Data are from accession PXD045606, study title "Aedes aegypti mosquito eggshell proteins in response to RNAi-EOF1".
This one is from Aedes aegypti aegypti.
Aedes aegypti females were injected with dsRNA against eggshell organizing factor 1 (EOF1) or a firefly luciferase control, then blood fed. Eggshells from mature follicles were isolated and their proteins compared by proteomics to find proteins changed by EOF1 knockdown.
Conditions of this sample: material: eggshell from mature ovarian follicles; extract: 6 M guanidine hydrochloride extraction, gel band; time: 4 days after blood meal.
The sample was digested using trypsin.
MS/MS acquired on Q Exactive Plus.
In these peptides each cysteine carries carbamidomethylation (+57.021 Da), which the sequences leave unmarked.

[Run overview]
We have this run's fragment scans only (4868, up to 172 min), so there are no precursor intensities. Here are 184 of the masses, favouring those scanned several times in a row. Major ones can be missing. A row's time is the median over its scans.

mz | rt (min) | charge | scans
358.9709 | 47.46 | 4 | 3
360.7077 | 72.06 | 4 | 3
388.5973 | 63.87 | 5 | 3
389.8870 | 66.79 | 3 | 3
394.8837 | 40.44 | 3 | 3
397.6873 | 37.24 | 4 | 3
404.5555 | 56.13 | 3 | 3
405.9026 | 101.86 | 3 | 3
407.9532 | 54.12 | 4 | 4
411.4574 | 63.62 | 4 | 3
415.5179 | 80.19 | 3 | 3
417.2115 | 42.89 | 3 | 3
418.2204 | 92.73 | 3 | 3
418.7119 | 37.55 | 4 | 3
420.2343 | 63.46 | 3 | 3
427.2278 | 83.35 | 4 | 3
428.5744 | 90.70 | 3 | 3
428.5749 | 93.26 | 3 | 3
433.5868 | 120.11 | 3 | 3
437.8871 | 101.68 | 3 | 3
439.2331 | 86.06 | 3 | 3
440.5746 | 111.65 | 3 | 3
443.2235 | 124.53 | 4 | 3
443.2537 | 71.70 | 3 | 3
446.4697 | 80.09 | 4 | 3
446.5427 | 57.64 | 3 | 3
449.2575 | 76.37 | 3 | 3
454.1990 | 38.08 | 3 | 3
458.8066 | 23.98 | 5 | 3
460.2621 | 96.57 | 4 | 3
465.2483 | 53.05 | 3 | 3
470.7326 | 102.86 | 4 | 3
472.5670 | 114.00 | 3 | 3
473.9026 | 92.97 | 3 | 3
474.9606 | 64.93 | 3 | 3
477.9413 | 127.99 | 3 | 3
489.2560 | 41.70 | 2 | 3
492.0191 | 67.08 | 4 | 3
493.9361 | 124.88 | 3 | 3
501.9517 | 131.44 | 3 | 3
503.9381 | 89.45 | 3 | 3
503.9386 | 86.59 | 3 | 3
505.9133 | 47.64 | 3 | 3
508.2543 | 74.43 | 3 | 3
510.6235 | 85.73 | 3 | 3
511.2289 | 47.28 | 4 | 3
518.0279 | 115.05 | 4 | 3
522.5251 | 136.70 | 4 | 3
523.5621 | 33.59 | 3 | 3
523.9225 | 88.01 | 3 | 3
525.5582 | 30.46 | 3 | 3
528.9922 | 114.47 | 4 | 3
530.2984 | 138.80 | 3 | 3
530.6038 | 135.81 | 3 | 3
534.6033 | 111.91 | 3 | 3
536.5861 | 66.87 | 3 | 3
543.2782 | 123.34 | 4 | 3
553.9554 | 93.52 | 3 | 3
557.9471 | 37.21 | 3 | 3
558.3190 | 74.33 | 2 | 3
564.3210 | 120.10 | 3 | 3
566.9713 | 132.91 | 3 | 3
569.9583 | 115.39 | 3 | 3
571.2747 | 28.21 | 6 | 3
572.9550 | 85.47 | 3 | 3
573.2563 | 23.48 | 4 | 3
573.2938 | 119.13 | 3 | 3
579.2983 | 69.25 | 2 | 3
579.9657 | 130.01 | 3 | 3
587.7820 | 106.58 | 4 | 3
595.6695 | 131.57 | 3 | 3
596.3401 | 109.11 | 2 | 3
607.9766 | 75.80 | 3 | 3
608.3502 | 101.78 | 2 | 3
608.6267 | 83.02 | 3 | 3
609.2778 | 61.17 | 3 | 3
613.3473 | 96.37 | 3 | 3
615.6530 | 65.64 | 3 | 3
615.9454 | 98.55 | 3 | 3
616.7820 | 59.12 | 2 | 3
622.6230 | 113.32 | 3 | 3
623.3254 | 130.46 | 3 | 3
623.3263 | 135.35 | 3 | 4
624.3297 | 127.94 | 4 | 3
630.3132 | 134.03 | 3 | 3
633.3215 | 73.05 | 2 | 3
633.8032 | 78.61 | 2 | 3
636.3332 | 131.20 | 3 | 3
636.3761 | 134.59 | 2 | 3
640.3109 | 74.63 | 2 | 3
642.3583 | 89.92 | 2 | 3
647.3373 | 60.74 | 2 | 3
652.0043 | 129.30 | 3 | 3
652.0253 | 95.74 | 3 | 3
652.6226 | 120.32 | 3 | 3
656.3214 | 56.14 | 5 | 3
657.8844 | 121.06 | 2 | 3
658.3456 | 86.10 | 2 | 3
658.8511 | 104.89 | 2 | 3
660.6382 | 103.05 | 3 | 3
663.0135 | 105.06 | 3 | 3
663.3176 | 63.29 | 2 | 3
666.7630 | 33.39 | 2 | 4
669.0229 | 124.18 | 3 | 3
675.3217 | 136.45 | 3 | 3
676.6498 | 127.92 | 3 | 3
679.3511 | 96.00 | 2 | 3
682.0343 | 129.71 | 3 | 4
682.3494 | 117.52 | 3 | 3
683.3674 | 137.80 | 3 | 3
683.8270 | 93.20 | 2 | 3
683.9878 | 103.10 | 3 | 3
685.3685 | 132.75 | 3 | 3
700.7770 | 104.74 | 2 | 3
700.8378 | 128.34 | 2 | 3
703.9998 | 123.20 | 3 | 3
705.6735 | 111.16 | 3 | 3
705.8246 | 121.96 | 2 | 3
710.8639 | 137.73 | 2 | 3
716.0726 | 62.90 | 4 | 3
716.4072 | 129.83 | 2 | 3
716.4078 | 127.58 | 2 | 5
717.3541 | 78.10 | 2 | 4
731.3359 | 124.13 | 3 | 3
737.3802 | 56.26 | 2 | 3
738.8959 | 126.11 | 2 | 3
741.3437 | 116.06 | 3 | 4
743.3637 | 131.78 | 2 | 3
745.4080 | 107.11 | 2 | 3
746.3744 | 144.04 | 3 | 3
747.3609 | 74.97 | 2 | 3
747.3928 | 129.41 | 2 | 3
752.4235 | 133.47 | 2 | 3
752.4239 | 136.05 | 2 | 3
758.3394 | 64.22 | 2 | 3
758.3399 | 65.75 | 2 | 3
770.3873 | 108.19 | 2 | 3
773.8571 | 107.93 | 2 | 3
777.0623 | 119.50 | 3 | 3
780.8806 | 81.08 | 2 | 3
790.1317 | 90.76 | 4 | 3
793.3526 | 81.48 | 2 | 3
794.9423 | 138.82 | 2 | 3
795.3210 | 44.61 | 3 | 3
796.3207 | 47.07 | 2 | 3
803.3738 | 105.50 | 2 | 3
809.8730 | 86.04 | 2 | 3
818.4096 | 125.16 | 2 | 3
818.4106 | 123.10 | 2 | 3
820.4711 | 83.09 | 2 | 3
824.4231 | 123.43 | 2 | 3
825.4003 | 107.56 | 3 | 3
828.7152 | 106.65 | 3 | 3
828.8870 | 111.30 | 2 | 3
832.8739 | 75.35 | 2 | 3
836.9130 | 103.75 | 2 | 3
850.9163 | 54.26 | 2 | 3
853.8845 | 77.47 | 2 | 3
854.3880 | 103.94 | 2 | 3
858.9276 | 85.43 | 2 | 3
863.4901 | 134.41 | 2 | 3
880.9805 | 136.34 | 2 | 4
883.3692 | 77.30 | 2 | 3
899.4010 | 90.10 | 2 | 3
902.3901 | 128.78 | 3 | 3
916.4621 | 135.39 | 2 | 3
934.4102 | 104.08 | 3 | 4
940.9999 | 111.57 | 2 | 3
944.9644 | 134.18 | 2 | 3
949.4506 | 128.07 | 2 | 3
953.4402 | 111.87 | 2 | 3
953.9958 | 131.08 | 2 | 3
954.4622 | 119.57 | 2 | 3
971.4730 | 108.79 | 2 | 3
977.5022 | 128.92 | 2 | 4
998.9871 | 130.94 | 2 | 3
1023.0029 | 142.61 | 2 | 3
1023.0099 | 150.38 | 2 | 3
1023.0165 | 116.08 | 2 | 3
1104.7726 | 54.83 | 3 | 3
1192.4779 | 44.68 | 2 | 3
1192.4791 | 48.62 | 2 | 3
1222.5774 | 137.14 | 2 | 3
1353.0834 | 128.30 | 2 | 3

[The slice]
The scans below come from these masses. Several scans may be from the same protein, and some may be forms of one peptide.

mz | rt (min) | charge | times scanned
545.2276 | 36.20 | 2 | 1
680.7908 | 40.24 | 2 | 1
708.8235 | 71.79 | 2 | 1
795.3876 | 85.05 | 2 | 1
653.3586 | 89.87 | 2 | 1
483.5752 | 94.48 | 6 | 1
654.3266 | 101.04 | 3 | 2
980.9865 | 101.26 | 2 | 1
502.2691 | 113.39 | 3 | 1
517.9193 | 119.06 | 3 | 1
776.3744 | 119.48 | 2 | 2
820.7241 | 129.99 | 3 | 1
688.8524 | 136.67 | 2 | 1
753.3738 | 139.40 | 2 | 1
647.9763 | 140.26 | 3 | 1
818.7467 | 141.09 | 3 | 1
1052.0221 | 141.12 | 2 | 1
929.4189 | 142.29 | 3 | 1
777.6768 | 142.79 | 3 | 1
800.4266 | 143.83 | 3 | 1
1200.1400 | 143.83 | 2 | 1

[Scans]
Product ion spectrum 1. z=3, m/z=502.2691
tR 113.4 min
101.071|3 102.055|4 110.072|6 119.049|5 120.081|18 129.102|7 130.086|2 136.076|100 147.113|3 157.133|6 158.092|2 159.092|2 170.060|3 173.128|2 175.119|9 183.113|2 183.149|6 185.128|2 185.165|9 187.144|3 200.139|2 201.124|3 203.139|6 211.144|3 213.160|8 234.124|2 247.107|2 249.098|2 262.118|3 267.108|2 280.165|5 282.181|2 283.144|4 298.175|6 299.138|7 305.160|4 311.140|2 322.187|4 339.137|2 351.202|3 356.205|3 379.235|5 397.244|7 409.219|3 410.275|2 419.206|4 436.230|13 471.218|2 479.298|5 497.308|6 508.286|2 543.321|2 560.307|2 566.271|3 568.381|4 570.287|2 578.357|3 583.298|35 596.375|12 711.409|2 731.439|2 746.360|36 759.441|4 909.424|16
Interpreted peaks: 175.12 -> y1 +R, 322.19 -> y2 +F, 436.23 -> y3 +N, 583.30 -> y4 +F, 746.36 -> y5 +Y, 909.42 -> y6 +Y, 200.14 -> b2 +KA, 410.28 -> b4 +PI, 497.31 -> b5 +S, 596.38 -> b6 +V, 759.44 -> b7 +Y, 158.09 -> y1-NH3, 305.16 -> y2-NH3, 419.21 -> y3-NH3, 566.27 -> y4-NH3, 183.11 -> b2-NH3, 280.17 -> b3-NH3, 479.30 -> b5-H2O, 568.38 -> a6, 731.44 -> a7, 173.13 -> int(IS-CO), 183.15 -> int(PI-CO), 201.12 -> int(IS), 211.14 -> int(PI), 234.12 -> int(FN-CO), 262.12 -> int(FN), 282.18 -> int(API), 283.14 -> int(YF-CO), 298.18 -> int(PIS), 311.14 -> int(YF), 397.24 -> int(PISV), 560.31 -> int(PISVY), 120.08 -> Imm-F, 136.08 -> Imm-Y
Putative peptide: KAPISVYYFNFR
Conf.: high
Competing matches: none close
Source protein: a variant or close relative of carboxylesterase (AaeL_AAEL005198, Q17AV2)

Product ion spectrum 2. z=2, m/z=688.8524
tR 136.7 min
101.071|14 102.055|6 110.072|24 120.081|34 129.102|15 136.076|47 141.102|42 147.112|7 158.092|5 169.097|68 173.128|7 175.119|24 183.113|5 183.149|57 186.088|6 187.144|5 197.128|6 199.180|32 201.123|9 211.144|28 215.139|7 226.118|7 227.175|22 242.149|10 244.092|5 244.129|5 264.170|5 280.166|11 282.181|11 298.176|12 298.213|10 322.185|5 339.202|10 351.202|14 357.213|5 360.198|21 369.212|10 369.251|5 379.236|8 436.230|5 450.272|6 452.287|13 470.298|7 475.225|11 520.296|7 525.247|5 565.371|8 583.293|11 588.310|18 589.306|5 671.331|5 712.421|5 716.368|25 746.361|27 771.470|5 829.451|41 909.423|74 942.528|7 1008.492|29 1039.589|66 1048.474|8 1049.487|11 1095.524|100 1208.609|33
Compared with scan 1, this peptide measures about 128.10 Da lighter. Recurring here: scan 1's y1, y2, y3, y4, y5 and y6. Shifted by that mass: that scan's b4 to 282.18 (b3 here), b5 to 369.21 (b4 here).
Interpreted peaks: 175.12 -> y1 +R, 322.19 -> y2 +F, 436.23 -> y3 +N, 583.29 -> y4 +F, 746.36 -> y5 +Y, 909.42 -> y6 +Y, 1008.49 -> y7 +V, 1095.52 -> y8 +S, 1208.61 -> y9 +I, 169.10 -> b2 +AP, 282.18 -> b3 +I, 369.21 -> b4 +S, 158.09 -> y1-NH3, 264.17 -> b3-H2O, 351.20 -> b4-H2O, 450.27 -> b5-H2O, 141.10 -> a2, 173.13 -> int(IS-CO), 183.11 -> int(IS-H2O), 183.15 -> int(PI-CO), 201.12 -> int(IS), 211.14 -> int(PI), 280.17 -> int(PIS-H2O), 298.18 -> int(PIS), 120.08 -> Imm-F, 136.08 -> Imm-Y
Putative peptide: APISVYYFNFR
Conf.: high
Competing matches: none close
Source protein: carboxylesterase (AaeL_AAEL005198, Q17AV2)

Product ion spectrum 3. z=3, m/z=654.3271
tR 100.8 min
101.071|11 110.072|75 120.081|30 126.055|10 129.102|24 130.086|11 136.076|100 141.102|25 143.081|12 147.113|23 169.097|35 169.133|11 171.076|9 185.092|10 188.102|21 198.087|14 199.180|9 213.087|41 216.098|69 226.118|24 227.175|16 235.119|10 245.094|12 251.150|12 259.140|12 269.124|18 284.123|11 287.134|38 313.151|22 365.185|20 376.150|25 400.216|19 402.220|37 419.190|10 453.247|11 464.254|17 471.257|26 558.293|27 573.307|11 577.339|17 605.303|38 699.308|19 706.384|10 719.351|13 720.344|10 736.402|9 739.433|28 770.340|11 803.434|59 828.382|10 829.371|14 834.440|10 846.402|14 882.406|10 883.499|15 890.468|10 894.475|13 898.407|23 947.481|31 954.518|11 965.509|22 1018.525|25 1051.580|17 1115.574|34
Interpreted peaks: 147.11 -> y1 +K, 365.19 -> y3 +M[+15.9949]A, 464.25 -> y4 +V, 577.34 -> y5 +L, 706.38 -> y6 +E, 803.43 -> y7 +P, 402.22 -> y7 2+, 890.47 -> y8 +S, 947.48 -> y9 +G, 1018.53 -> y10 +A, 1115.57 -> y11 +P, 558.29 -> y11 2+, 216.10 -> b2 +NT, 287.13 -> b3 +A, 400.22 -> b4 +L, 471.26 -> b5 +A, 846.40 -> b8 +PDY, 129.10 -> y1-H2O, 130.09 -> y1-NH3, 739.43 -> y7-CH4SO, 1051.58 -> y11-CH4SO, 198.09 -> b2-H2O, 269.12 -> b3-H2O, 453.25 -> b5-H2O, 828.38 -> b8-H2O, 829.37 -> b8-NH3, 188.10 -> a2, 259.14 -> a3, 141.10 -> int(AP-CO), 169.10 -> int(AP), 185.09 -> int(SP), 213.09 -> int(PD), 226.12 -> int(PAG), 284.12 -> int(APD), 313.15 -> int(PAGS), 376.15 -> int(PDY), 136.08 -> Imm-Y
Putative peptide: NTALAPDYPAGSPELVM[+15.9949]AK
Conf.: high
Competing matches: none close
Source protein: carboxylesterase (AaeL_AAEL005198, Q17AV2)
Likely co-fragmented peptide: GHVFEEAQVAGTPM[+15.9949]FVVK (3+, m/z 654.66): 699.31 -> b6, 736.40 -> y6, 894.48 -> y8, 898.41 -> b8, 965.51 -> y9

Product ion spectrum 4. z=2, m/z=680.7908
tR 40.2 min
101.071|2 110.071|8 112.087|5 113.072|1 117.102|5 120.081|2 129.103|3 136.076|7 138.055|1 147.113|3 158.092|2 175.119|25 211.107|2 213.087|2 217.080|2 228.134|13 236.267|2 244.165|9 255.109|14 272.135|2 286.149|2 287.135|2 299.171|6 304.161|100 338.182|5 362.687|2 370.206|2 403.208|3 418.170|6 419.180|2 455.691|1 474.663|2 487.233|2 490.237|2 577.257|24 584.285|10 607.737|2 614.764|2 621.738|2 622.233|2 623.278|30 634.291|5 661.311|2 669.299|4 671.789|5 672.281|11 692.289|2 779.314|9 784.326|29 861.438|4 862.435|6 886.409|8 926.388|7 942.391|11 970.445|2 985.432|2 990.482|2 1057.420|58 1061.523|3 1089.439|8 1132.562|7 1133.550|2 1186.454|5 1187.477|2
Interpreted peaks: 175.12 -> y1 +R, 304.16 -> y2 +E, 577.26 -> y5 +GTD, 692.29 -> y6 +D, 779.31 -> y7 +S, 926.39 -> y8 +F, 1089.44 -> y9 +Y, 623.28 -> y10 2+ +R, 272.14 -> b2 +DR, 669.30 -> b5 +YFS, 784.33 -> b6 +D, 942.39 -> b8 +GT, 1057.42 -> b9 +D, 1186.45 -> b10 +E, 158.09 -> y1-NH3, 286.15 -> y2-H2O, 287.14 -> y2-NH3, 614.76 -> y10-NH3 2+, 255.11 -> b2-NH3, 418.17 -> b3-NH3, 671.79 -> precursor-H2O 2+, 672.28 -> precursor-NH3 2+, 217.08 -> int(TD), 112.09 -> Imm-R-NH3, 120.08 -> Imm-F, 136.08 -> Imm-Y
Putative peptide: DRYFSDGTDER
Conf.: high
Competing matches: none close
Source protein: carboxylesterase (AaeL_AAEL005198, Q17AV2)

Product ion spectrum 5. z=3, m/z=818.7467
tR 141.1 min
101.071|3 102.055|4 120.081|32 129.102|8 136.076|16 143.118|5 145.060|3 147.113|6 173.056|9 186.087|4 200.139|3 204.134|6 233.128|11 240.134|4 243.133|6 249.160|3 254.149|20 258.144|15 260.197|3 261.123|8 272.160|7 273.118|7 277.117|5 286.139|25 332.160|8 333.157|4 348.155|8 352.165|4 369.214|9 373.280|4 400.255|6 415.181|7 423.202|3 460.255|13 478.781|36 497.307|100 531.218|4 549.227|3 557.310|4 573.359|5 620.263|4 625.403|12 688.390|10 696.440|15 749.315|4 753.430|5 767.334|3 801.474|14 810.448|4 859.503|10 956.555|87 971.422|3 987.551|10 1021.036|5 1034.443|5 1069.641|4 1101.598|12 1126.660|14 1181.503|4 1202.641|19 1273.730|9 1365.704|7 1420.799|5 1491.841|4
Interpreted peaks: 147.11 -> y1 +K, 204.13 -> y2 +G, 400.26 -> y4 +PV, 497.31 -> y5 +P, 249.16 -> y5 2+, 625.40 -> y6 +K, 696.44 -> y7 +A, 859.50 -> y8 +Y, 956.56 -> y9 +P, 478.78 -> y9 2+, 1069.64 -> y10 +I, 1126.66 -> y11 +G, 1273.73 -> y12 +F, 1420.80 -> y13 +F, 1491.84 -> y14 +A, 173.06 -> b2 +DG, 286.14 -> b3 +L, 415.18 -> b4 +E, 1034.44 -> b10, 1181.50 -> b11 +F, 129.10 -> y1-H2O, 145.06 -> a2, 258.14 -> a3, 186.09 -> int(GQ), 200.14 -> int(AK), 233.13 -> int(PY-CO), 243.13 -> int(LE), 254.15 -> int(PVG), 261.12 -> int(PY), 273.12 -> int(SGQ), 277.12 -> int(FE), 332.16 -> int(PYA), 333.16 -> int(GQF), 348.16 -> int(FEA), 352.17 -> int(FFG), 423.20 -> int(AFFG), 460.26 -> int(PYAK), 557.31 -> int(PYAKP), 101.07 -> Imm-Q, 102.06 -> Imm-E, 120.08 -> Imm-F, 136.08 -> Imm-Y
Putative peptide: DGLESGQFEAFFGIPYAKPPVGK
Conf.: high
Competing matches: none close
Source protein: carboxylesterase (AaeL_AAEL005198, Q17AV2)

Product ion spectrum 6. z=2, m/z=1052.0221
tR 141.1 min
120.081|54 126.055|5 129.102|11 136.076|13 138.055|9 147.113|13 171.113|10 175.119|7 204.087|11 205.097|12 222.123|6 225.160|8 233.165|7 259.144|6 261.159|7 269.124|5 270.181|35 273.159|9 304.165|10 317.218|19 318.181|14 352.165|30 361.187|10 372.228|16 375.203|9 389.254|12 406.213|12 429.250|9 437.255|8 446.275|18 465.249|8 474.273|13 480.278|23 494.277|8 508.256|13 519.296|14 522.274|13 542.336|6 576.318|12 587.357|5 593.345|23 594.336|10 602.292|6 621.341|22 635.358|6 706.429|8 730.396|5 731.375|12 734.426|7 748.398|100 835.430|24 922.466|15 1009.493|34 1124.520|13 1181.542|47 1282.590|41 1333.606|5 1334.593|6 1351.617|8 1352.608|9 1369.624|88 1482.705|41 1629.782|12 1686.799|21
Interpreted peaks: 147.11 -> y1 +K, 317.22 -> y3 +GL, 480.28 -> y4 +Y, 748.40 -> y7 +PGN, 835.43 -> y8 +S, 922.47 -> y9 +S, 1009.49 -> y10 +S, 1124.52 -> y11 +D, 1181.54 -> y12 +G, 1282.59 -> y13 +T, 1369.62 -> y14 +S, 1482.71 -> y15 +L, 1629.78 -> y16 +F, 1686.80 -> y17 +G, 171.11 -> b2 +LG, 270.18 -> b3 +V, 474.27 -> b5 +FG, 621.34 -> b6 +F, 734.43 -> b7 +L, 129.10 -> y1-H2O, 731.38 -> y7-NH3, 1351.62 -> y14-H2O, 1352.61 -> y14-NH3, 446.28 -> a5, 593.35 -> a6, 706.43 -> a7, 205.10 -> int(FG), 233.17 -> int(FL-CO), 261.16 -> int(FL), 269.12 -> int(PGN), 304.17 -> int(GVF), 318.18 -> int(GFL), 352.17 -> int(FGF), 361.19 -> int(GVFG), 465.25 -> int(FGFL), 602.29 -> int(PGNYGL), 120.08 -> Imm-F, 136.08 -> Imm-Y
Putative peptide: LGVFGFLSTGDSSSPGNYGLK
Conf.: high
Competing matches: none close
Source protein: carboxylesterase (AaeL_AAEL005198, Q17AV2)

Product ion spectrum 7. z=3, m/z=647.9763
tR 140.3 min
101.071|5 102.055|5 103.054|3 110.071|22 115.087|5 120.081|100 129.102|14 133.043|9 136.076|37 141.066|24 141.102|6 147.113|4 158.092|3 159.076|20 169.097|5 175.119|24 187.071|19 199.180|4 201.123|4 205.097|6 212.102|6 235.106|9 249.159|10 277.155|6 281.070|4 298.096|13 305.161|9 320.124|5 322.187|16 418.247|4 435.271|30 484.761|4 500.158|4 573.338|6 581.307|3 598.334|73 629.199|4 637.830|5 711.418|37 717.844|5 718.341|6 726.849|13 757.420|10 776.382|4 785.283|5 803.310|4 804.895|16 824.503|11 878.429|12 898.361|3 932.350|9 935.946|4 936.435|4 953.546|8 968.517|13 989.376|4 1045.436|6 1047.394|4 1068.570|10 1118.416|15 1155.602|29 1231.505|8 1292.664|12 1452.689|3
Interpreted peaks: 175.12 -> y1 +R, 322.19 -> y2 +F, 435.27 -> y3 +L, 598.33 -> y4 +Y, 711.42 -> y5 +L, 824.50 -> y6 +L, 953.55 -> y7 +E, 1068.57 -> y8 +D, 1155.60 -> y9 +S, 1292.66 -> y10 +H, 1452.69 -> y11 +C, 726.85 -> y11 2+, 776.38 -> y12 2+ +V, 804.90 -> y13 2+ +G, 878.43 -> y14 2+ +F, 935.95 -> y15 2+ +D, 187.07 -> b2 +AD, 989.38 -> b9, 1118.42 -> b10 +E, 1231.51 -> b11 +L, 158.09 -> y1-NH3, 305.16 -> y2-NH3, 418.25 -> y3-NH3, 581.31 -> y4-NH3, 637.83 -> y10-H2O 2+, 717.84 -> y11-H2O 2+, 718.34 -> y11-NH3 2+, 159.08 -> a2, 205.10 -> int(FG), 249.16 -> int(LY-CO), 277.16 -> int(LY), 298.10 -> int(CH), 320.12 -> int(DFG), 500.16 -> int(CHSD), 102.06 -> Imm-E, 110.07 -> Imm-H, 120.08 -> Imm-F, 133.04 -> Imm-C(cam), 136.08 -> Imm-Y
Putative peptide: ADFGVCHSDELLYLFR
Conf.: high
Competing matches: none close
Source protein: a variant or close relative of carboxylesterase (AaeL_AAEL005198, Q17AV2)

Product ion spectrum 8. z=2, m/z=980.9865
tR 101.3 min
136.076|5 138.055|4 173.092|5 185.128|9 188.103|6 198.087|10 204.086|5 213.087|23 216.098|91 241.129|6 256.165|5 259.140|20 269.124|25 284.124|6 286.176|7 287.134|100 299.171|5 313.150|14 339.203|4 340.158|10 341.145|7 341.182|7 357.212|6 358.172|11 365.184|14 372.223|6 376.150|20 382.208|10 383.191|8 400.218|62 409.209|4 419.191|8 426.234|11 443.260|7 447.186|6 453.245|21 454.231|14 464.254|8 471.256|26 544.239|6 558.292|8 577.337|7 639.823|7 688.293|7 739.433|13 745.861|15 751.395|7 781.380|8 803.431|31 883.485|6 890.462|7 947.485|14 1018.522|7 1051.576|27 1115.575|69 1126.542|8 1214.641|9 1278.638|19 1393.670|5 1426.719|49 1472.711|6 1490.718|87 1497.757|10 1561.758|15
The same neutral mass as scan 3, in a different charge state and at about the same time. The peaks in common include that scan's y4, y5, y7, y8, y9, y10, y11 and y11 2+.
Interpreted peaks: 365.18 -> y3 +M[+15.9949]AK, 464.25 -> y4 +V, 577.34 -> y5 +L, 803.43 -> y7 +PE, 890.46 -> y8 +S, 947.49 -> y9 +G, 1018.52 -> y10 +A, 1115.58 -> y11 +P, 558.29 -> y11 2+, 1278.64 -> y12 +Y, 639.82 -> y12 2+, 1393.67 -> y13 +D, 1490.72 -> y14 +P, 745.86 -> y14 2+, 1561.76 -> y15 +A, 781.38 -> y15 2+, 216.10 -> b2 +NT, 287.13 -> b3 +A, 400.22 -> b4 +L, 471.26 -> b5 +A, 739.43 -> y7-CH4SO, 883.49 -> y9-CH4SO, 1051.58 -> y11-CH4SO, 1214.64 -> y12-CH4SO, 1426.72 -> y14-CH4SO, 1472.71 -> y14-H2O, 1497.76 -> y15-CH4SO, 198.09 -> b2-H2O, 269.12 -> b3-H2O, 382.21 -> b4-H2O, 383.19 -> b4-NH3, 453.25 -> b5-H2O, 454.23 -> b5-NH3, 188.10 -> a2, 259.14 -> a3, 372.22 -> a4, 443.26 -> a5, 173.09 -> int(TA), 185.13 -> int(AL), 213.09 -> int(PD), 256.17 -> int(ALA), 284.12 -> int(APD), 286.18 -> int(TAL), 313.15 -> int(PAGS), 357.21 -> int(TALA), 376.15 -> int(PDY), 447.19 -> int(APDY), 544.24 -> int(PDYPA), 136.08 -> Imm-Y
Putative peptide: NTALAPDYPAGSPELVM[+15.9949]AK
Conf.: high
Competing matches: none close
Source protein: carboxylesterase (AaeL_AAEL005198, Q17AV2)

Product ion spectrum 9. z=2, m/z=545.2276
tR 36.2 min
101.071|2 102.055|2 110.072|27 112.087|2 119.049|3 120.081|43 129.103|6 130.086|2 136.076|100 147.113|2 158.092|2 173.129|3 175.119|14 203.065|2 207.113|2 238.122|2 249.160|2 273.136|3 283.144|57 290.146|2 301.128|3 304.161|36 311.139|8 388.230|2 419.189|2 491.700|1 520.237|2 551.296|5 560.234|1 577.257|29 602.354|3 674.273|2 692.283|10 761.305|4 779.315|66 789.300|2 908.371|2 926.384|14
Compared with scan 4, the neutral mass is about 271.13 Da lighter. Recurring here: that scan's y1, y2, y5, y6, y7 and y8.
Interpreted peaks: 175.12 -> y1 +R, 304.16 -> y2 +E, 419.19 -> y3 +D, 520.24 -> y4 +T, 577.26 -> y5 +G, 692.28 -> y6 +D, 779.32 -> y7 +S, 926.38 -> y8 +F, 311.14 -> b2 +YF, 158.09 -> y1-NH3, 560.23 -> y5-NH3, 674.27 -> y6-H2O, 761.31 -> y7-H2O, 908.37 -> y8-H2O, 283.14 -> a2, 203.07 -> int(SD), 102.06 -> Imm-E, 112.09 -> Imm-R-NH3, 120.08 -> Imm-F, 136.08 -> Imm-Y
Putative peptide: YFSDGTDER
Conf.: high
Competing matches: none close
Source protein: carboxylesterase (AaeL_AAEL005198, Q17AV2)

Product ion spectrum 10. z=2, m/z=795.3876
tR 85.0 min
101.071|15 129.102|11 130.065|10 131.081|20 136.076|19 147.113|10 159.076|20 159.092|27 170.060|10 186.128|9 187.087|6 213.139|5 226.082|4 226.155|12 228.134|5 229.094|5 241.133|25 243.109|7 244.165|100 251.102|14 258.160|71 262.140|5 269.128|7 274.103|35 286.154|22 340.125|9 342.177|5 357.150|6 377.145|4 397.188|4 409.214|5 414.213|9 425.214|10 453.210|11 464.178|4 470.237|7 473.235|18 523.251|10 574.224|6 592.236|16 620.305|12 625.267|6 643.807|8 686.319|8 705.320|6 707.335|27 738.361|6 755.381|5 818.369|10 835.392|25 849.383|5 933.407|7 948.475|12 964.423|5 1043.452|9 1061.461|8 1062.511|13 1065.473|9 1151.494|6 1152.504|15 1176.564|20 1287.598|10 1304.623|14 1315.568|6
Interpreted peaks: 147.11 -> y1 +K, 244.17 -> y2 +P, 473.24 -> y5 +GGD, 620.31 -> y6 +F, 707.34 -> y7 +S, 835.39 -> y8 +Q, 948.48 -> y9 +I, 1062.51 -> y10 +N, 1176.56 -> y11 +N, 1304.62 -> y12 +Q, 286.15 -> b2 +WV, 414.21 -> b3 +Q, 755.38 -> b6 +NNI, 129.10 -> y1-H2O, 226.16 -> y2-H2O, 818.37 -> y8-NH3, 523.25 -> y10-NH3 2+, 1287.60 -> y12-NH3, 643.81 -> y12-H2O 2+, 397.19 -> b3-NH3, 625.27 -> b5-NH3, 738.36 -> b6-NH3, 258.16 -> a2, 228.13 -> int(VQ), 229.09 -> int(NN), 243.11 -> int(QN), 342.18 -> int(VQN), 357.15 -> int(QNN), 377.15 -> int(FGGD), 470.24 -> int(QNNI), 101.07 -> Imm-Q, 159.09 -> Imm-W
Putative peptide: WVQNNIQSFGGDPK
Conf.: high
Competing matches: none close
Source protein: carboxylesterase (AaeL_AAEL005198, Q17AV2)

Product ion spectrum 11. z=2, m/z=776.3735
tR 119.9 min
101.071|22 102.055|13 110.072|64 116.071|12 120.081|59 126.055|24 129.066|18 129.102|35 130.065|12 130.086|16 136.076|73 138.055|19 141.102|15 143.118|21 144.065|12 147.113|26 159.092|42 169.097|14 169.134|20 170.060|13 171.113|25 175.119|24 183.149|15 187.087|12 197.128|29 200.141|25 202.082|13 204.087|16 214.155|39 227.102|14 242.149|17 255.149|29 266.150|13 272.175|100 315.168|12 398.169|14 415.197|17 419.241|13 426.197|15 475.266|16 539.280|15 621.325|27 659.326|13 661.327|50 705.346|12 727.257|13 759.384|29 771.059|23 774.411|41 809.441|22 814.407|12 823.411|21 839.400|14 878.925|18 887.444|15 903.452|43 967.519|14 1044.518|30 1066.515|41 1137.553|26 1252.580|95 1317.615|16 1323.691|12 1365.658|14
Interpreted peaks: 175.12 -> y1 +R, 475.27 -> y4 +SVN, 661.33 -> y6 +GE, 774.41 -> y7 +L, 903.45 -> y8 +E, 1066.52 -> y9 +Y, 1137.55 -> y10 +A, 1252.58 -> y11 +D, 1365.66 -> y12 +I, 415.20 -> b3 +WID, 272.18 -> a2, 102.06 -> Imm-E, 136.08 -> Imm-Y, 159.09 -> Imm-W
Putative peptide: WIDAYELGESVNR
Conf.: high
Competing matches: none close
Source protein: carboxylesterase (AaeL_AAEL005198, Q17AV2)

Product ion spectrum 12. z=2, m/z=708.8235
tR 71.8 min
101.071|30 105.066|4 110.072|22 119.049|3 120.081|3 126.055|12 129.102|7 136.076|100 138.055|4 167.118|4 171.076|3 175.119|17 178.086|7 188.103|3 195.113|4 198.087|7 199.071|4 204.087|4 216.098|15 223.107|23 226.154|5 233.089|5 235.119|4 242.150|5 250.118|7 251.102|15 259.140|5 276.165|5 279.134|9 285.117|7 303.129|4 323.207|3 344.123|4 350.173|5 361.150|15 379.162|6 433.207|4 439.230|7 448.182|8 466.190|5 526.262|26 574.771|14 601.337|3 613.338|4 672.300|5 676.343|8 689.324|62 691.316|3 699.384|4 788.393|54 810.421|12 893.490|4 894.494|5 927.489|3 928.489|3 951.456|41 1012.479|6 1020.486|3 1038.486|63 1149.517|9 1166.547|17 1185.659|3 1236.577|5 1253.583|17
Interpreted peaks: 175.12 -> y1 +R, 276.17 -> y2 +T, 439.23 -> y3 +Y, 526.26 -> y4 +S, 689.32 -> y5 +Y, 788.39 -> y6 +V, 951.46 -> y7 +Y, 1038.49 -> y8 +S, 1166.55 -> y9 +Q, 1253.58 -> y10 +S, 251.10 -> b2 +YS, 379.16 -> b3 +Q, 466.19 -> b4 +S, 259.14 -> y2-NH3, 672.30 -> y5-NH3, 1020.49 -> y8-H2O, 1149.52 -> y9-NH3, 574.77 -> y9-H2O 2+, 233.09 -> b2-H2O, 361.15 -> b3-H2O, 448.18 -> b4-H2O, 223.11 -> a2, 188.10 -> int(SQ-CO), 198.09 -> int(SQ-H2O), 216.10 -> int(SQ), 285.12 -> int(SQS-H2O), 303.13 -> int(SQS), 350.17 -> int(SYV), 101.07 -> Imm-Q, 136.08 -> Imm-Y
Putative peptide: YSQSYVYSYTR
Conf.: high
Competing matches: none close
Source protein: carboxylesterase (AaeL_AAEL005198, Q17AV2)

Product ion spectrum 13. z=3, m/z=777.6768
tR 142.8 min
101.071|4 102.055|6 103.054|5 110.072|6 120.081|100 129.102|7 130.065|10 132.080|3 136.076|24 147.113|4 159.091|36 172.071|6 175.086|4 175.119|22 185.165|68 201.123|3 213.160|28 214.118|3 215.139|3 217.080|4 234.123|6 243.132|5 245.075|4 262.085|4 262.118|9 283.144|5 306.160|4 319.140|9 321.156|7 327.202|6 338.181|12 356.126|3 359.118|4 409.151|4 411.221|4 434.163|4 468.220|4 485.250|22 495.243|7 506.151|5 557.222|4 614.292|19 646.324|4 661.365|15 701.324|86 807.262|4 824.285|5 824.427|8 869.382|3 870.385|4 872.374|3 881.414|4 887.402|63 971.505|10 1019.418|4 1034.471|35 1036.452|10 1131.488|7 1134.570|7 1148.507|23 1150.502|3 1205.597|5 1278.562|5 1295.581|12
Interpreted peaks: 175.12 -> y1 +R, 338.18 -> y2 +Y, 485.25 -> y3 +F, 614.29 -> y4 +E, 701.32 -> y5 +S, 887.40 -> y6 +W, 1034.47 -> y7 +F, 1148.51 -> y8 +N, 1295.58 -> y9 +F, 213.16 -> b2 +LV, 327.20 -> b3 +N, 646.32 -> b6 +GFD, 321.16 -> y2-NH3, 468.22 -> y3-NH3, 1131.49 -> y8-NH3, 1278.56 -> y9-NH3, 872.37 -> b8-NH3, 1019.42 -> b9-NH3, 185.17 -> a2, 172.07 -> int(NG), 214.12 -> int(VN), 217.08 -> int(SE), 234.12 -> int(FN-CO), 245.08 -> int(DE), 262.09 -> int(NM[+15.9949]), 262.12 -> int(FN), 319.14 -> int(NGF), 359.12 -> int(DEN), 409.15 -> int(NM[+15.9949]F), 434.16 -> int(NGFD), 506.15 -> int(DENM[+15.9949]), 102.06 -> Imm-E, 120.08 -> Imm-F, 136.08 -> Imm-Y, 159.09 -> Imm-W
Putative peptide: LVNGFDENM[+15.9949]FNFWSEFYR
Conf.: high
Competing matches: none close
Source protein: carboxylesterase (AaeL_AAEL005198, Q17AV2)

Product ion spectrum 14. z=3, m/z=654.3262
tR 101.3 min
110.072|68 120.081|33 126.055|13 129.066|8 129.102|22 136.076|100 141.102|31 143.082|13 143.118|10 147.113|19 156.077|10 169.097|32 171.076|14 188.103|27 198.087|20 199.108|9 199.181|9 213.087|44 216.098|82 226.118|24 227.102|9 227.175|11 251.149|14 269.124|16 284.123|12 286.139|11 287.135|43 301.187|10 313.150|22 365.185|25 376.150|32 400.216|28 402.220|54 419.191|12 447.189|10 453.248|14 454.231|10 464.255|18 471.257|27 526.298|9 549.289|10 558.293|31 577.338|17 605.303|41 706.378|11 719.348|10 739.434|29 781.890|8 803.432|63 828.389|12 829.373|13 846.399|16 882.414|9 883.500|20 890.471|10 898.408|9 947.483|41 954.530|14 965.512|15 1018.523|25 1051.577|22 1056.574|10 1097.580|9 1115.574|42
Same neutral mass as scan 8, in a different charge state and at about the same time. Recurring here: that scan's y4, y5, y7, y8, y9, y10, y11 and y11 2+.
Interpreted peaks: 147.11 -> y1 +K, 365.19 -> y3 +M[+15.9949]A, 464.26 -> y4 +V, 577.34 -> y5 +L, 706.38 -> y6 +E, 803.43 -> y7 +P, 402.22 -> y7 2+, 890.47 -> y8 +S, 947.48 -> y9 +G, 1018.52 -> y10 +A, 1115.57 -> y11 +P, 558.29 -> y11 2+, 216.10 -> b2 +NT, 287.14 -> b3 +A, 400.22 -> b4 +L, 471.26 -> b5 +A, 846.40 -> b8 +PDY, 129.10 -> y1-H2O, 301.19 -> y3-CH4SO, 739.43 -> y7-CH4SO, 954.53 -> y10-CH4SO, 1051.58 -> y11-CH4SO, 549.29 -> y11-H2O 2+, 198.09 -> b2-H2O, 269.12 -> b3-H2O, 453.25 -> b5-H2O, 454.23 -> b5-NH3, 828.39 -> b8-H2O, 829.37 -> b8-NH3, 188.10 -> a2, 129.07 -> int(AG), 141.10 -> int(AP-CO), 169.10 -> int(AP), 199.11 -> int(PE-CO), 213.09 -> int(PD), 226.12 -> int(PAG), 227.10 -> int(PE), 284.12 -> int(APD), 313.15 -> int(PAGS), 376.15 -> int(PDY), 447.19 -> int(APDY), 136.08 -> Imm-Y
Putative peptide: NTALAPDYPAGSPELVM[+15.9949]AK
Conf.: high
Competing matches: none close
Source protein: carboxylesterase (AaeL_AAEL005198, Q17AV2)

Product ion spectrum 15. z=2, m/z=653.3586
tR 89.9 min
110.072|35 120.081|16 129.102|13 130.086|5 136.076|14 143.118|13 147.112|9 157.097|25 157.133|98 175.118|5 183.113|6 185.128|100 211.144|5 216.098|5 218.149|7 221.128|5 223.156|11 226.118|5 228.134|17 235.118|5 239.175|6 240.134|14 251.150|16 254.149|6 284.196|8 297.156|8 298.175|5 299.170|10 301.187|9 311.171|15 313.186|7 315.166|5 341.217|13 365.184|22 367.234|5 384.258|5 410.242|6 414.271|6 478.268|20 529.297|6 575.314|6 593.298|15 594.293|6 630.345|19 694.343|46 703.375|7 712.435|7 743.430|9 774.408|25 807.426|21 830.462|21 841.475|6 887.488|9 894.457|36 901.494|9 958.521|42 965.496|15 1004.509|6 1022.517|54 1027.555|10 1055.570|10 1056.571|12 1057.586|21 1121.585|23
Interpreted peaks: 147.11 -> y1 +K, 218.15 -> y2 +A, 365.18 -> y3 +M[+15.9949], 478.27 -> y4 +I, 593.30 -> y5 +D, 694.34 -> y6 +T, 807.43 -> y7 +I, 894.46 -> y8 +S, 965.50 -> y9 +A, 1022.52 -> y10 +G, 1121.59 -> y11 +V, 185.13 -> b2 +AI, 284.20 -> b3 +V, 341.22 -> b4 +G, 129.10 -> y1-H2O, 130.09 -> y1-NH3, 301.19 -> y3-CH4SO, 414.27 -> y4-CH4SO, 529.30 -> y5-CH4SO, 630.35 -> y6-CH4SO, 743.43 -> y7-CH4SO, 830.46 -> y8-CH4SO, 901.49 -> y9-CH4SO, 958.52 -> y10-CH4SO, 1004.51 -> y10-H2O, 1057.59 -> y11-CH4SO, 157.13 -> a2, 157.10 -> int(VG), 216.10 -> int(GAS), 228.13 -> int(VGA), 315.17 -> int(VGAS)
Putative peptide: AIVGASITDIM[+15.9949]AK
Conf.: high
Competing matches: none close
Source protein: Large ribosomal subunit protein eL24 (AaeL_AAEL008329, Q16Z34)

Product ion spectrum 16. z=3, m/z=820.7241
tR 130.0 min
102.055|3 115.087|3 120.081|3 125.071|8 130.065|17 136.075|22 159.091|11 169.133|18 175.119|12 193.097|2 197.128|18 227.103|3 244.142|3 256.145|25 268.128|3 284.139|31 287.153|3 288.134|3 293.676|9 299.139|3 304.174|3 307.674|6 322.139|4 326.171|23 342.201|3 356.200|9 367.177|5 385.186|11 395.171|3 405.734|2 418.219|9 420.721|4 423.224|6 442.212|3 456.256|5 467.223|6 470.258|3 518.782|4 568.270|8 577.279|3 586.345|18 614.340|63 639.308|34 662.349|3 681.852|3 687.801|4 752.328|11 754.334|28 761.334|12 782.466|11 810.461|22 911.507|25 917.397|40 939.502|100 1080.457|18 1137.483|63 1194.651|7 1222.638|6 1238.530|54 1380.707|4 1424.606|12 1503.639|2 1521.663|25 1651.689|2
Interpreted peaks: 175.12 -> y1 +R, 467.22 -> y3 +YE, 568.27 -> y4 +T, 639.31 -> y5 +A, 754.33 -> y6 +D, 917.40 -> y7 +Y, 1080.46 -> y8 +Y, 1137.48 -> y9 +G, 1238.53 -> y10 +T, 1424.61 -> y11 +W, 1521.66 -> y12 +P, 761.33 -> y12 2+, 304.17 -> b2 +FR, 418.22 -> b3 +N, 614.34 -> b5 +PV, 307.67 -> b5 2+, 356.20 -> b6 2+ +P, 810.46 -> b7 +V, 405.73 -> b7 2+, 939.50 -> b8 +E, 470.26 -> b8 2+, 518.78 -> b9 2+ +P, 1222.64 -> b10 +W, 662.35 -> b11 2+ +T, 1380.71 -> b12 +G, 1503.64 -> y12-H2O, 752.33 -> y12-H2O 2+, 287.15 -> b2-NH3, 681.85 -> b12-H2O 2+, 586.35 -> a5, 782.47 -> a7, 911.51 -> a8, 169.13 -> int(PV-CO), 197.13 -> int(PV), 227.10 -> int(EP), 256.15 -> int(PW-CO), 284.14 -> int(PW), 288.13 -> int(WT), 322.14 -> int(TGY), 326.17 -> int(PVE), 367.18 -> int(PWT-H2O), 385.19 -> int(PWT), 423.22 -> int(PVEP), 102.06 -> Imm-E, 120.08 -> Imm-F, 136.08 -> Imm-Y, 159.09 -> Imm-W
Putative peptide: FRNPVPVEPWTGYYDATYER
Conf.: high
Competing matches: none close
Source protein: carboxylesterase (AaeL_AAEL005198, Q17AV2)

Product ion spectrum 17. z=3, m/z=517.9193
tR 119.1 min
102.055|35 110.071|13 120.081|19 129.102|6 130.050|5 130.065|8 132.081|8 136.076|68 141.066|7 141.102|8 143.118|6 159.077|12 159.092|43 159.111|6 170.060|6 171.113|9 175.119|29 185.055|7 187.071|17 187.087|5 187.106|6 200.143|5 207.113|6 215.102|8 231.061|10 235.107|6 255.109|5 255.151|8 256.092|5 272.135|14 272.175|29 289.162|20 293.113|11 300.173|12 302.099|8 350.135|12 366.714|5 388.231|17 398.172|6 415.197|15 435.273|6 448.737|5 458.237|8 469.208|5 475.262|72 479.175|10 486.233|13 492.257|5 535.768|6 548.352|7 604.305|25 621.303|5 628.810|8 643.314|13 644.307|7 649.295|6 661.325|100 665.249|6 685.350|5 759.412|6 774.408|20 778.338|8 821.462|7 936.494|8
The same neutral mass as scan 11, in a different charge state. Shared peaks include scan 11's b3, y1, y4, y6 and y7.
Interpreted peaks: 175.12 -> y1 +R, 289.16 -> y2 +N, 388.23 -> y3 +V, 475.26 -> y4 +S, 604.31 -> y5 +E, 661.33 -> y6 +G, 774.41 -> y7 +L, 300.17 -> b2 +WI, 415.20 -> b3 +D, 486.23 -> b4 +A, 649.30 -> b5 +Y, 778.34 -> b6 +E, 272.14 -> y2-NH3, 458.24 -> y4-NH3, 643.31 -> y6-H2O, 644.31 -> y6-NH3, 272.18 -> a2, 621.30 -> a5, 143.12 -> int(LG-CO), 159.08 -> int(DA-CO), 159.11 -> int(SV-CO), 171.11 -> int(LG), 187.07 -> int(DA), 187.11 -> int(SV), 207.11 -> int(AY-CO), 235.11 -> int(AY), 293.11 -> int(YE), 350.14 -> int(DAY), 479.18 -> int(DAYE), 102.06 -> Imm-E, 136.08 -> Imm-Y, 159.09 -> Imm-W
Putative peptide: WIDAYELGESVNR
Conf.: high
Competing matches: none close
Source protein: carboxylesterase (AaeL_AAEL005198, Q17AV2)

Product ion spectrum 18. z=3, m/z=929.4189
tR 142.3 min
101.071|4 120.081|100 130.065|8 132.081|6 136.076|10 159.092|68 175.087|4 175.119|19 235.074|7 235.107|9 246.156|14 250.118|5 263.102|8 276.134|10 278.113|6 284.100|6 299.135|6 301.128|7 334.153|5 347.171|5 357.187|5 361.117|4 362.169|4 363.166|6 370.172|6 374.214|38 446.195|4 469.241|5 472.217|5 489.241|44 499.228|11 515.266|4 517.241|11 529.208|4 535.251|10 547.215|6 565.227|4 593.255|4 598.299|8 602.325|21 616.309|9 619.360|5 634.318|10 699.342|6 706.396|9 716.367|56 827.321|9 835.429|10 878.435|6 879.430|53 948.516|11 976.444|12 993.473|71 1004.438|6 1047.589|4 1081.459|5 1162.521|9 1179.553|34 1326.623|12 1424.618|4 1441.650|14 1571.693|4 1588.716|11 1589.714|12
Interpreted peaks: 175.12 -> y1 +R, 246.16 -> y2 +A, 374.21 -> y3 +Q, 489.24 -> y4 +D, 602.33 -> y5 +I, 716.37 -> y6 +N, 879.43 -> y7 +Y, 993.47 -> y8 +N, 1179.55 -> y9 +W, 1326.62 -> y10 +F, 1441.65 -> y11 +D, 1588.72 -> y12 +F, 276.13 -> b3 +GAF, 363.17 -> b4 +S, 535.25 -> b6 +TA, 634.32 -> b7 +V, 357.19 -> y3-NH3, 472.22 -> y4-NH3, 699.34 -> y6-NH3, 976.44 -> y8-NH3, 1162.52 -> y9-NH3, 1424.62 -> y11-NH3, 1571.69 -> y12-NH3, 517.24 -> b6-H2O, 616.31 -> b7-H2O, 1081.46 -> b12-H2O, 101.07 -> a2, 235.07 -> int(SM[+15.9949]), 235.11 -> int(FS), 250.12 -> int(NY-CO), 263.10 -> int(FD), 278.11 -> int(NY), 301.13 -> int(WN), 334.15 -> int(FW), 362.17 -> int(VFD), 120.08 -> Imm-F, 136.08 -> Imm-Y, 159.09 -> Imm-W, 1589.71 -> y12 13C
Putative peptide: GAFSTAVSM[+15.9949]SGSVFDFWNYNIDQAR
Conf.: high
Competing matches: none close
Source protein: carboxylesterase (AaeL_AAEL005198, Q17AV2)

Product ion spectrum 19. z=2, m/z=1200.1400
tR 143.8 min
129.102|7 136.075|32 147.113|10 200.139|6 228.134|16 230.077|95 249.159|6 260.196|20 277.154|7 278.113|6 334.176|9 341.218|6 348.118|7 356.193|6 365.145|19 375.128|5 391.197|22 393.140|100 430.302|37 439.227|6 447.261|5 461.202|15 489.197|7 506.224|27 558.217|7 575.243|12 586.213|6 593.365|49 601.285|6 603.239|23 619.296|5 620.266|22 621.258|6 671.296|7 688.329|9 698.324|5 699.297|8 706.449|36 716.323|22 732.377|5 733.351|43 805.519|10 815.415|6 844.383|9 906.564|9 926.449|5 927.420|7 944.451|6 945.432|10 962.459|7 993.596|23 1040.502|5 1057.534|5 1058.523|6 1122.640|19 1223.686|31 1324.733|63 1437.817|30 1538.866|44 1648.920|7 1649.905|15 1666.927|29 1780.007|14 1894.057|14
Interpreted peaks: 147.11 -> y1 +K, 260.20 -> y2 +I, 430.30 -> y4 +GI, 593.37 -> y5 +Y, 706.45 -> y6 +I, 805.52 -> y7 +V, 906.56 -> y8 +T, 993.60 -> y9 +S, 1122.64 -> y10 +E, 1223.69 -> y11 +T, 1324.73 -> y12 +T, 1437.82 -> y13 +L, 1538.87 -> y14 +T, 1666.93 -> y15 +Q, 1780.01 -> y16 +L, 1894.06 -> y17 +N, 230.08 -> b2 +DN, 393.14 -> b3 +Y, 506.22 -> b4 +L, 620.27 -> b5 +N, 733.35 -> b6 +L, 962.46 -> b8 +QT, 129.10 -> y1-H2O, 1648.92 -> y15-H2O, 1649.91 -> y15-NH3, 375.13 -> b3-H2O, 489.20 -> b4-NH3, 603.24 -> b5-NH3, 716.32 -> b6-NH3, 844.38 -> b7-NH3, 944.45 -> b8-H2O, 945.43 -> b8-NH3, 1057.53 -> b9-H2O, 1058.52 -> b9-NH3, 365.15 -> a3, 200.14 -> int(LN-CO), 228.13 -> int(LN), 249.16 -> int(YL-CO), 277.15 -> int(YL), 278.11 -> int(NY), 334.18 -> int(IYG), 341.22 -> int(LNL), 356.19 -> int(NLQ), 391.20 -> int(NYL), 447.26 -> int(IYGI), 136.08 -> Imm-Y
Putative peptide: DNYLNLQTLTTESTVIYGIIK
Conf.: high
Competing matches: none close
Source protein: a variant or close relative of carboxylesterase (AaeL_AAEL005198, Q17AV2)

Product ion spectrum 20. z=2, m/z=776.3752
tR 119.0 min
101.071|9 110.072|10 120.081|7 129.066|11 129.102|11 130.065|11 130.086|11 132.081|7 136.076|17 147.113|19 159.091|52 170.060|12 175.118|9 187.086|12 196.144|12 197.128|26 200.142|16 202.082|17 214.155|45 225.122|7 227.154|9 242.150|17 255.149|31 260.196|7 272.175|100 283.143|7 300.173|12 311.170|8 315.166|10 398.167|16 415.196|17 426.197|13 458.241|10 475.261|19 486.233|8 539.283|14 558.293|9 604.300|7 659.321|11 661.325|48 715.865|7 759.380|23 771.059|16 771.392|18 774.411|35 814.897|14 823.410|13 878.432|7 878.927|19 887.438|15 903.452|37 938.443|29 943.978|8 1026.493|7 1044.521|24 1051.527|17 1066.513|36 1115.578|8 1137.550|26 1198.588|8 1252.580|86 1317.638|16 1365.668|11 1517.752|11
The same neutral mass as scan 17, at another charge and at about the same time. Recurring here: scan 17's b2, b3, b4, y1, y4, y5, y6 and y7.
Interpreted peaks: 175.12 -> y1 +R, 475.26 -> y4 +SVN, 604.30 -> y5 +E, 661.33 -> y6 +G, 774.41 -> y7 +L, 903.45 -> y8 +E, 1066.51 -> y9 +Y, 1137.55 -> y10 +A, 1252.58 -> y11 +D, 1365.67 -> y12 +I, 300.17 -> b2 +WI, 415.20 -> b3 +D, 486.23 -> b4 +A, 272.18 -> a2, 458.24 -> a4, 136.08 -> Imm-Y, 159.09 -> Imm-W
Putative peptide: WIDAYELGESVNR
Conf.: high
Competing matches: none close
Source protein: carboxylesterase (AaeL_AAEL005198, Q17AV2)

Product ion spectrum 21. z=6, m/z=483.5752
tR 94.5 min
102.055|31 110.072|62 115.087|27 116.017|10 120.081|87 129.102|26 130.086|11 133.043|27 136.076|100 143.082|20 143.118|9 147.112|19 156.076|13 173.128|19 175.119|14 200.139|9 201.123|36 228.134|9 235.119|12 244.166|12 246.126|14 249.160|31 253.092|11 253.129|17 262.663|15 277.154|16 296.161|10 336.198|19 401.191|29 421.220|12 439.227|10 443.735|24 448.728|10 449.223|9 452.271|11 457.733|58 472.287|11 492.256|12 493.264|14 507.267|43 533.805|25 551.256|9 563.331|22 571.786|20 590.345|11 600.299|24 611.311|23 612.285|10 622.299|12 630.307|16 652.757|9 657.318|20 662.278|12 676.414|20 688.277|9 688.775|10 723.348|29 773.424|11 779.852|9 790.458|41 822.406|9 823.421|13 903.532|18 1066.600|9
Interpreted peaks: 147.11 -> y1 +K, 244.17 -> y2 +P, 563.33 -> y4 +YR, 676.41 -> y5 +L, 790.46 -> y6 +N, 903.53 -> y7 +L, 452.27 -> y7 2+, 1066.60 -> y8 +Y, 533.81 -> y8 2+, 590.35 -> y9 2+ +L, 253.09 -> b2 +HD, 401.19 -> b7 2+, 457.73 -> b8 2+ +L, 507.27 -> b9 2+ +V, 571.79 -> b10 2+ +E, 600.30 -> b11 2+ +G, 657.32 -> b12 2+ +N, 129.10 -> y1-H2O, 130.09 -> y1-NH3, 773.42 -> y6-NH3, 448.73 -> b8-H2O 2+, 449.22 -> b8-NH3 2+, 173.13 -> int(SL-CO), 200.14 -> int(LN-CO), 201.12 -> int(SL), 228.13 -> int(LN), 235.12 -> int(PH), 249.16 -> int(LY-CO), 277.15 -> int(LY), 102.06 -> Imm-E, 110.07 -> Imm-H, 133.04 -> Imm-C(cam), 136.08 -> Imm-Y
Putative peptide: HDARPHSLVEGNEDCLYLNLYRPK
Conf.: high
Competing matches: none close
Source protein: carboxylesterase (AaeL_AAEL005198, Q17AV2)

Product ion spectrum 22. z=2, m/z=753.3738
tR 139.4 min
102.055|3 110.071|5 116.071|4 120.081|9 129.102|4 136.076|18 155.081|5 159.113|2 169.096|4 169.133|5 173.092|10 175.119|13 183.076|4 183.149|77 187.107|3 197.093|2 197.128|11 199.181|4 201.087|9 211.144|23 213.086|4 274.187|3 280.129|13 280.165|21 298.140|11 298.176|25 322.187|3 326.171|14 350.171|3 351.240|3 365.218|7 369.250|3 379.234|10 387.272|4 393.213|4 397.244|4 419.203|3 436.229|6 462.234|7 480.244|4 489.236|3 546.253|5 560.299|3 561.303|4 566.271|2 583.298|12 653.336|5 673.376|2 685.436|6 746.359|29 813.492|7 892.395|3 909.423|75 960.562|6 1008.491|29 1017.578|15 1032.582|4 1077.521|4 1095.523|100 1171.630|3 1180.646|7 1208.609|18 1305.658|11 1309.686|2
Compared with scan 2, the neutral mass is about 129.04 Da heavier. Recurring here: scan 2's y2, y3, y4, y5, y6, y7, y8 and y9. Moved by the same mass: that scan's b2 to 298.14 (b3 here).
Interpreted peaks: 175.12 -> y1 +R, 322.19 -> y2 +F, 436.23 -> y3 +N, 583.30 -> y4 +F, 746.36 -> y5 +Y, 909.42 -> y6 +Y, 1008.49 -> y7 +V, 1095.52 -> y8 +S, 1208.61 -> y9 +I, 1305.66 -> y10 +P, 653.34 -> y10 2+, 201.09 -> b2 +EA, 298.14 -> b3 +P, 419.20 -> y3-NH3, 566.27 -> y4-NH3, 892.40 -> y6-NH3, 1077.52 -> y8-H2O, 183.08 -> b2-H2O, 280.13 -> b3-H2O, 393.21 -> b4-H2O, 480.24 -> b5-H2O, 102.06 -> a1, 173.09 -> a2, 159.11 -> int(SV-CO), 169.10 -> int(AP), 183.15 -> int(PI-CO), 187.11 -> int(SV), 211.14 -> int(PI), 280.17 -> int(PIS-H2O), 298.18 -> int(PIS), 350.17 -> int(SVY), 397.24 -> int(PISV), 120.08 -> Imm-F, 136.08 -> Imm-Y
Putative peptide: EAPISVYYFNFR
Conf.: high
Competing matches: none close
Source protein: carboxylesterase (AaeL_AAEL005198, Q17AV2)

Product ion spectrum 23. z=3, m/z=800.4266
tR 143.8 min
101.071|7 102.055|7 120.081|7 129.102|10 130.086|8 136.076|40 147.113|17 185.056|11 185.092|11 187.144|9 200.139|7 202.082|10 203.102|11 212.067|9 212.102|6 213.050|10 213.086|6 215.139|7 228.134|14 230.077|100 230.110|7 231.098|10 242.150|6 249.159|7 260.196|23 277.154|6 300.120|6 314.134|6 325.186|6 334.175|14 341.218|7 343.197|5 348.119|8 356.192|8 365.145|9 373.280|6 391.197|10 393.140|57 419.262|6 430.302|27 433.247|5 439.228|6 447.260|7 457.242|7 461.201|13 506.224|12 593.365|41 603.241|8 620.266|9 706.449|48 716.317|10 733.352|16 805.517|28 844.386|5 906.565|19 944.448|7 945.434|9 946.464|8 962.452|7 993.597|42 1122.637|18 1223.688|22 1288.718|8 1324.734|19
The same neutral mass as scan 19, at another charge and at about the same time. Recurring here: scan 19's y5, y6, y7, y8, y9, y10, y11 and y12.
Interpreted peaks: 147.11 -> y1 +K, 260.20 -> y2 +I, 373.28 -> y3 +I, 187.14 -> y3 2+, 430.30 -> y4 +G, 593.37 -> y5 +Y, 706.45 -> y6 +I, 805.52 -> y7 +V, 906.57 -> y8 +T, 993.60 -> y9 +S, 1122.64 -> y10 +E, 1223.69 -> y11 +T, 1324.73 -> y12 +T, 230.08 -> b2 +DN, 393.14 -> b3 +Y, 506.22 -> b4 +L, 620.27 -> b5 +N, 733.35 -> b6 +L, 962.45 -> b8 +QT, 129.10 -> y1-H2O, 130.09 -> y1-NH3, 212.07 -> b2-H2O, 213.05 -> b2-NH3, 603.24 -> b5-NH3, 844.39 -> b7-NH3, 944.45 -> b8-H2O, 945.43 -> b8-NH3, 202.08 -> a2, 365.15 -> a3, 185.09 -> int(TT-H2O), 200.14 -> int(LN-CO), 203.10 -> int(TT), 213.09 -> int(TE-H2O), 215.14 -> int(TL), 228.13 -> int(LN), 231.10 -> int(TE), 242.15 -> int(LQ), 249.16 -> int(YL-CO), 277.15 -> int(YL), 325.19 -> int(LQT-H2O), 334.18 -> int(IYG), 341.22 -> int(LNL), 343.20 -> int(LQT), 356.19 -> int(NLQ), 391.20 -> int(NYL), 433.25 -> int(VIYG), 447.26 -> int(IYGI), 457.24 -> int(NLQT), 101.07 -> Imm-Q, 102.06 -> Imm-E, 136.08 -> Imm-Y
Putative peptide: DNYLNLQTLTTESTVIYGIIK
Conf.: high
Competing matches: none close
Source protein: a variant or close relative of carboxylesterase (AaeL_AAEL005198, Q17AV2)

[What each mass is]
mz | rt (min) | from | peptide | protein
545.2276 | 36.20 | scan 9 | YFSDGTDER | carboxylesterase (Q17AV2)
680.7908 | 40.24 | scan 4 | DRYFSDGTDER | carboxylesterase (Q17AV2)
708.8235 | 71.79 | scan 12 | YSQSYVYSYTR | carboxylesterase (Q17AV2)
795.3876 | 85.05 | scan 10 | WVQNNIQSFGGDPK | carboxylesterase (Q17AV2)
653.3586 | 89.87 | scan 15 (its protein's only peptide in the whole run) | AIVGASITDIM[+15.9949]AK | Large ribosomal subunit protein eL24 (Q16Z34) (rests on one peptide)
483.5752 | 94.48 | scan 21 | HDARPHSLVEGNEDCLYLNLYRPK | carboxylesterase (Q17AV2)
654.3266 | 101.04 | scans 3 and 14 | NTALAPDYPAGSPELVM[+15.9949]AK | carboxylesterase (Q17AV2)
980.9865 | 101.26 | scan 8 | NTALAPDYPAGSPELVM[+15.9949]AK | carboxylesterase (Q17AV2)
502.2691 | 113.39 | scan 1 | KAPISVYYFNFR | a variant or close relative of carboxylesterase (Q17AV2)
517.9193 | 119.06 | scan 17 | WIDAYELGESVNR | carboxylesterase (Q17AV2)
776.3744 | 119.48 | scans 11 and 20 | WIDAYELGESVNR | carboxylesterase (Q17AV2)
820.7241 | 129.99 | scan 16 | FRNPVPVEPWTGYYDATYER | carboxylesterase (Q17AV2)
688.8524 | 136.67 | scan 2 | APISVYYFNFR | carboxylesterase (Q17AV2)
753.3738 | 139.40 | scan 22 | EAPISVYYFNFR | carboxylesterase (Q17AV2)
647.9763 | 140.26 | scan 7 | ADFGVCHSDELLYLFR | a variant or close relative of carboxylesterase (Q17AV2)
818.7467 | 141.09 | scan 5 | DGLESGQFEAFFGIPYAKPPVGK | carboxylesterase (Q17AV2)
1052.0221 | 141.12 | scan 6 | LGVFGFLSTGDSSSPGNYGLK | carboxylesterase (Q17AV2)
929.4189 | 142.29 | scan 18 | GAFSTAVSM[+15.9949]SGSVFDFWNYNIDQAR | carboxylesterase (Q17AV2)
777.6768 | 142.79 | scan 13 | LVNGFDENM[+15.9949]FNFWSEFYR | carboxylesterase (Q17AV2)
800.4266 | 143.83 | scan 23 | DNYLNLQTLTTESTVIYGIIK | a variant or close relative of carboxylesterase (Q17AV2)
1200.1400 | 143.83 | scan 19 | DNYLNLQTLTTESTVIYGIIK | a variant or close relative of carboxylesterase (Q17AV2)

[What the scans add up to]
- Scans 1, 2, 3, 4, 5, 6, 7, 8, 9, 10, 11, 12, 13, 14, 16, 17, 18, 19, 20, 21, 22 and 23: 17 peptides of carboxylesterase (AaeL_AAEL005198, Q17AV2) or of its close relatives.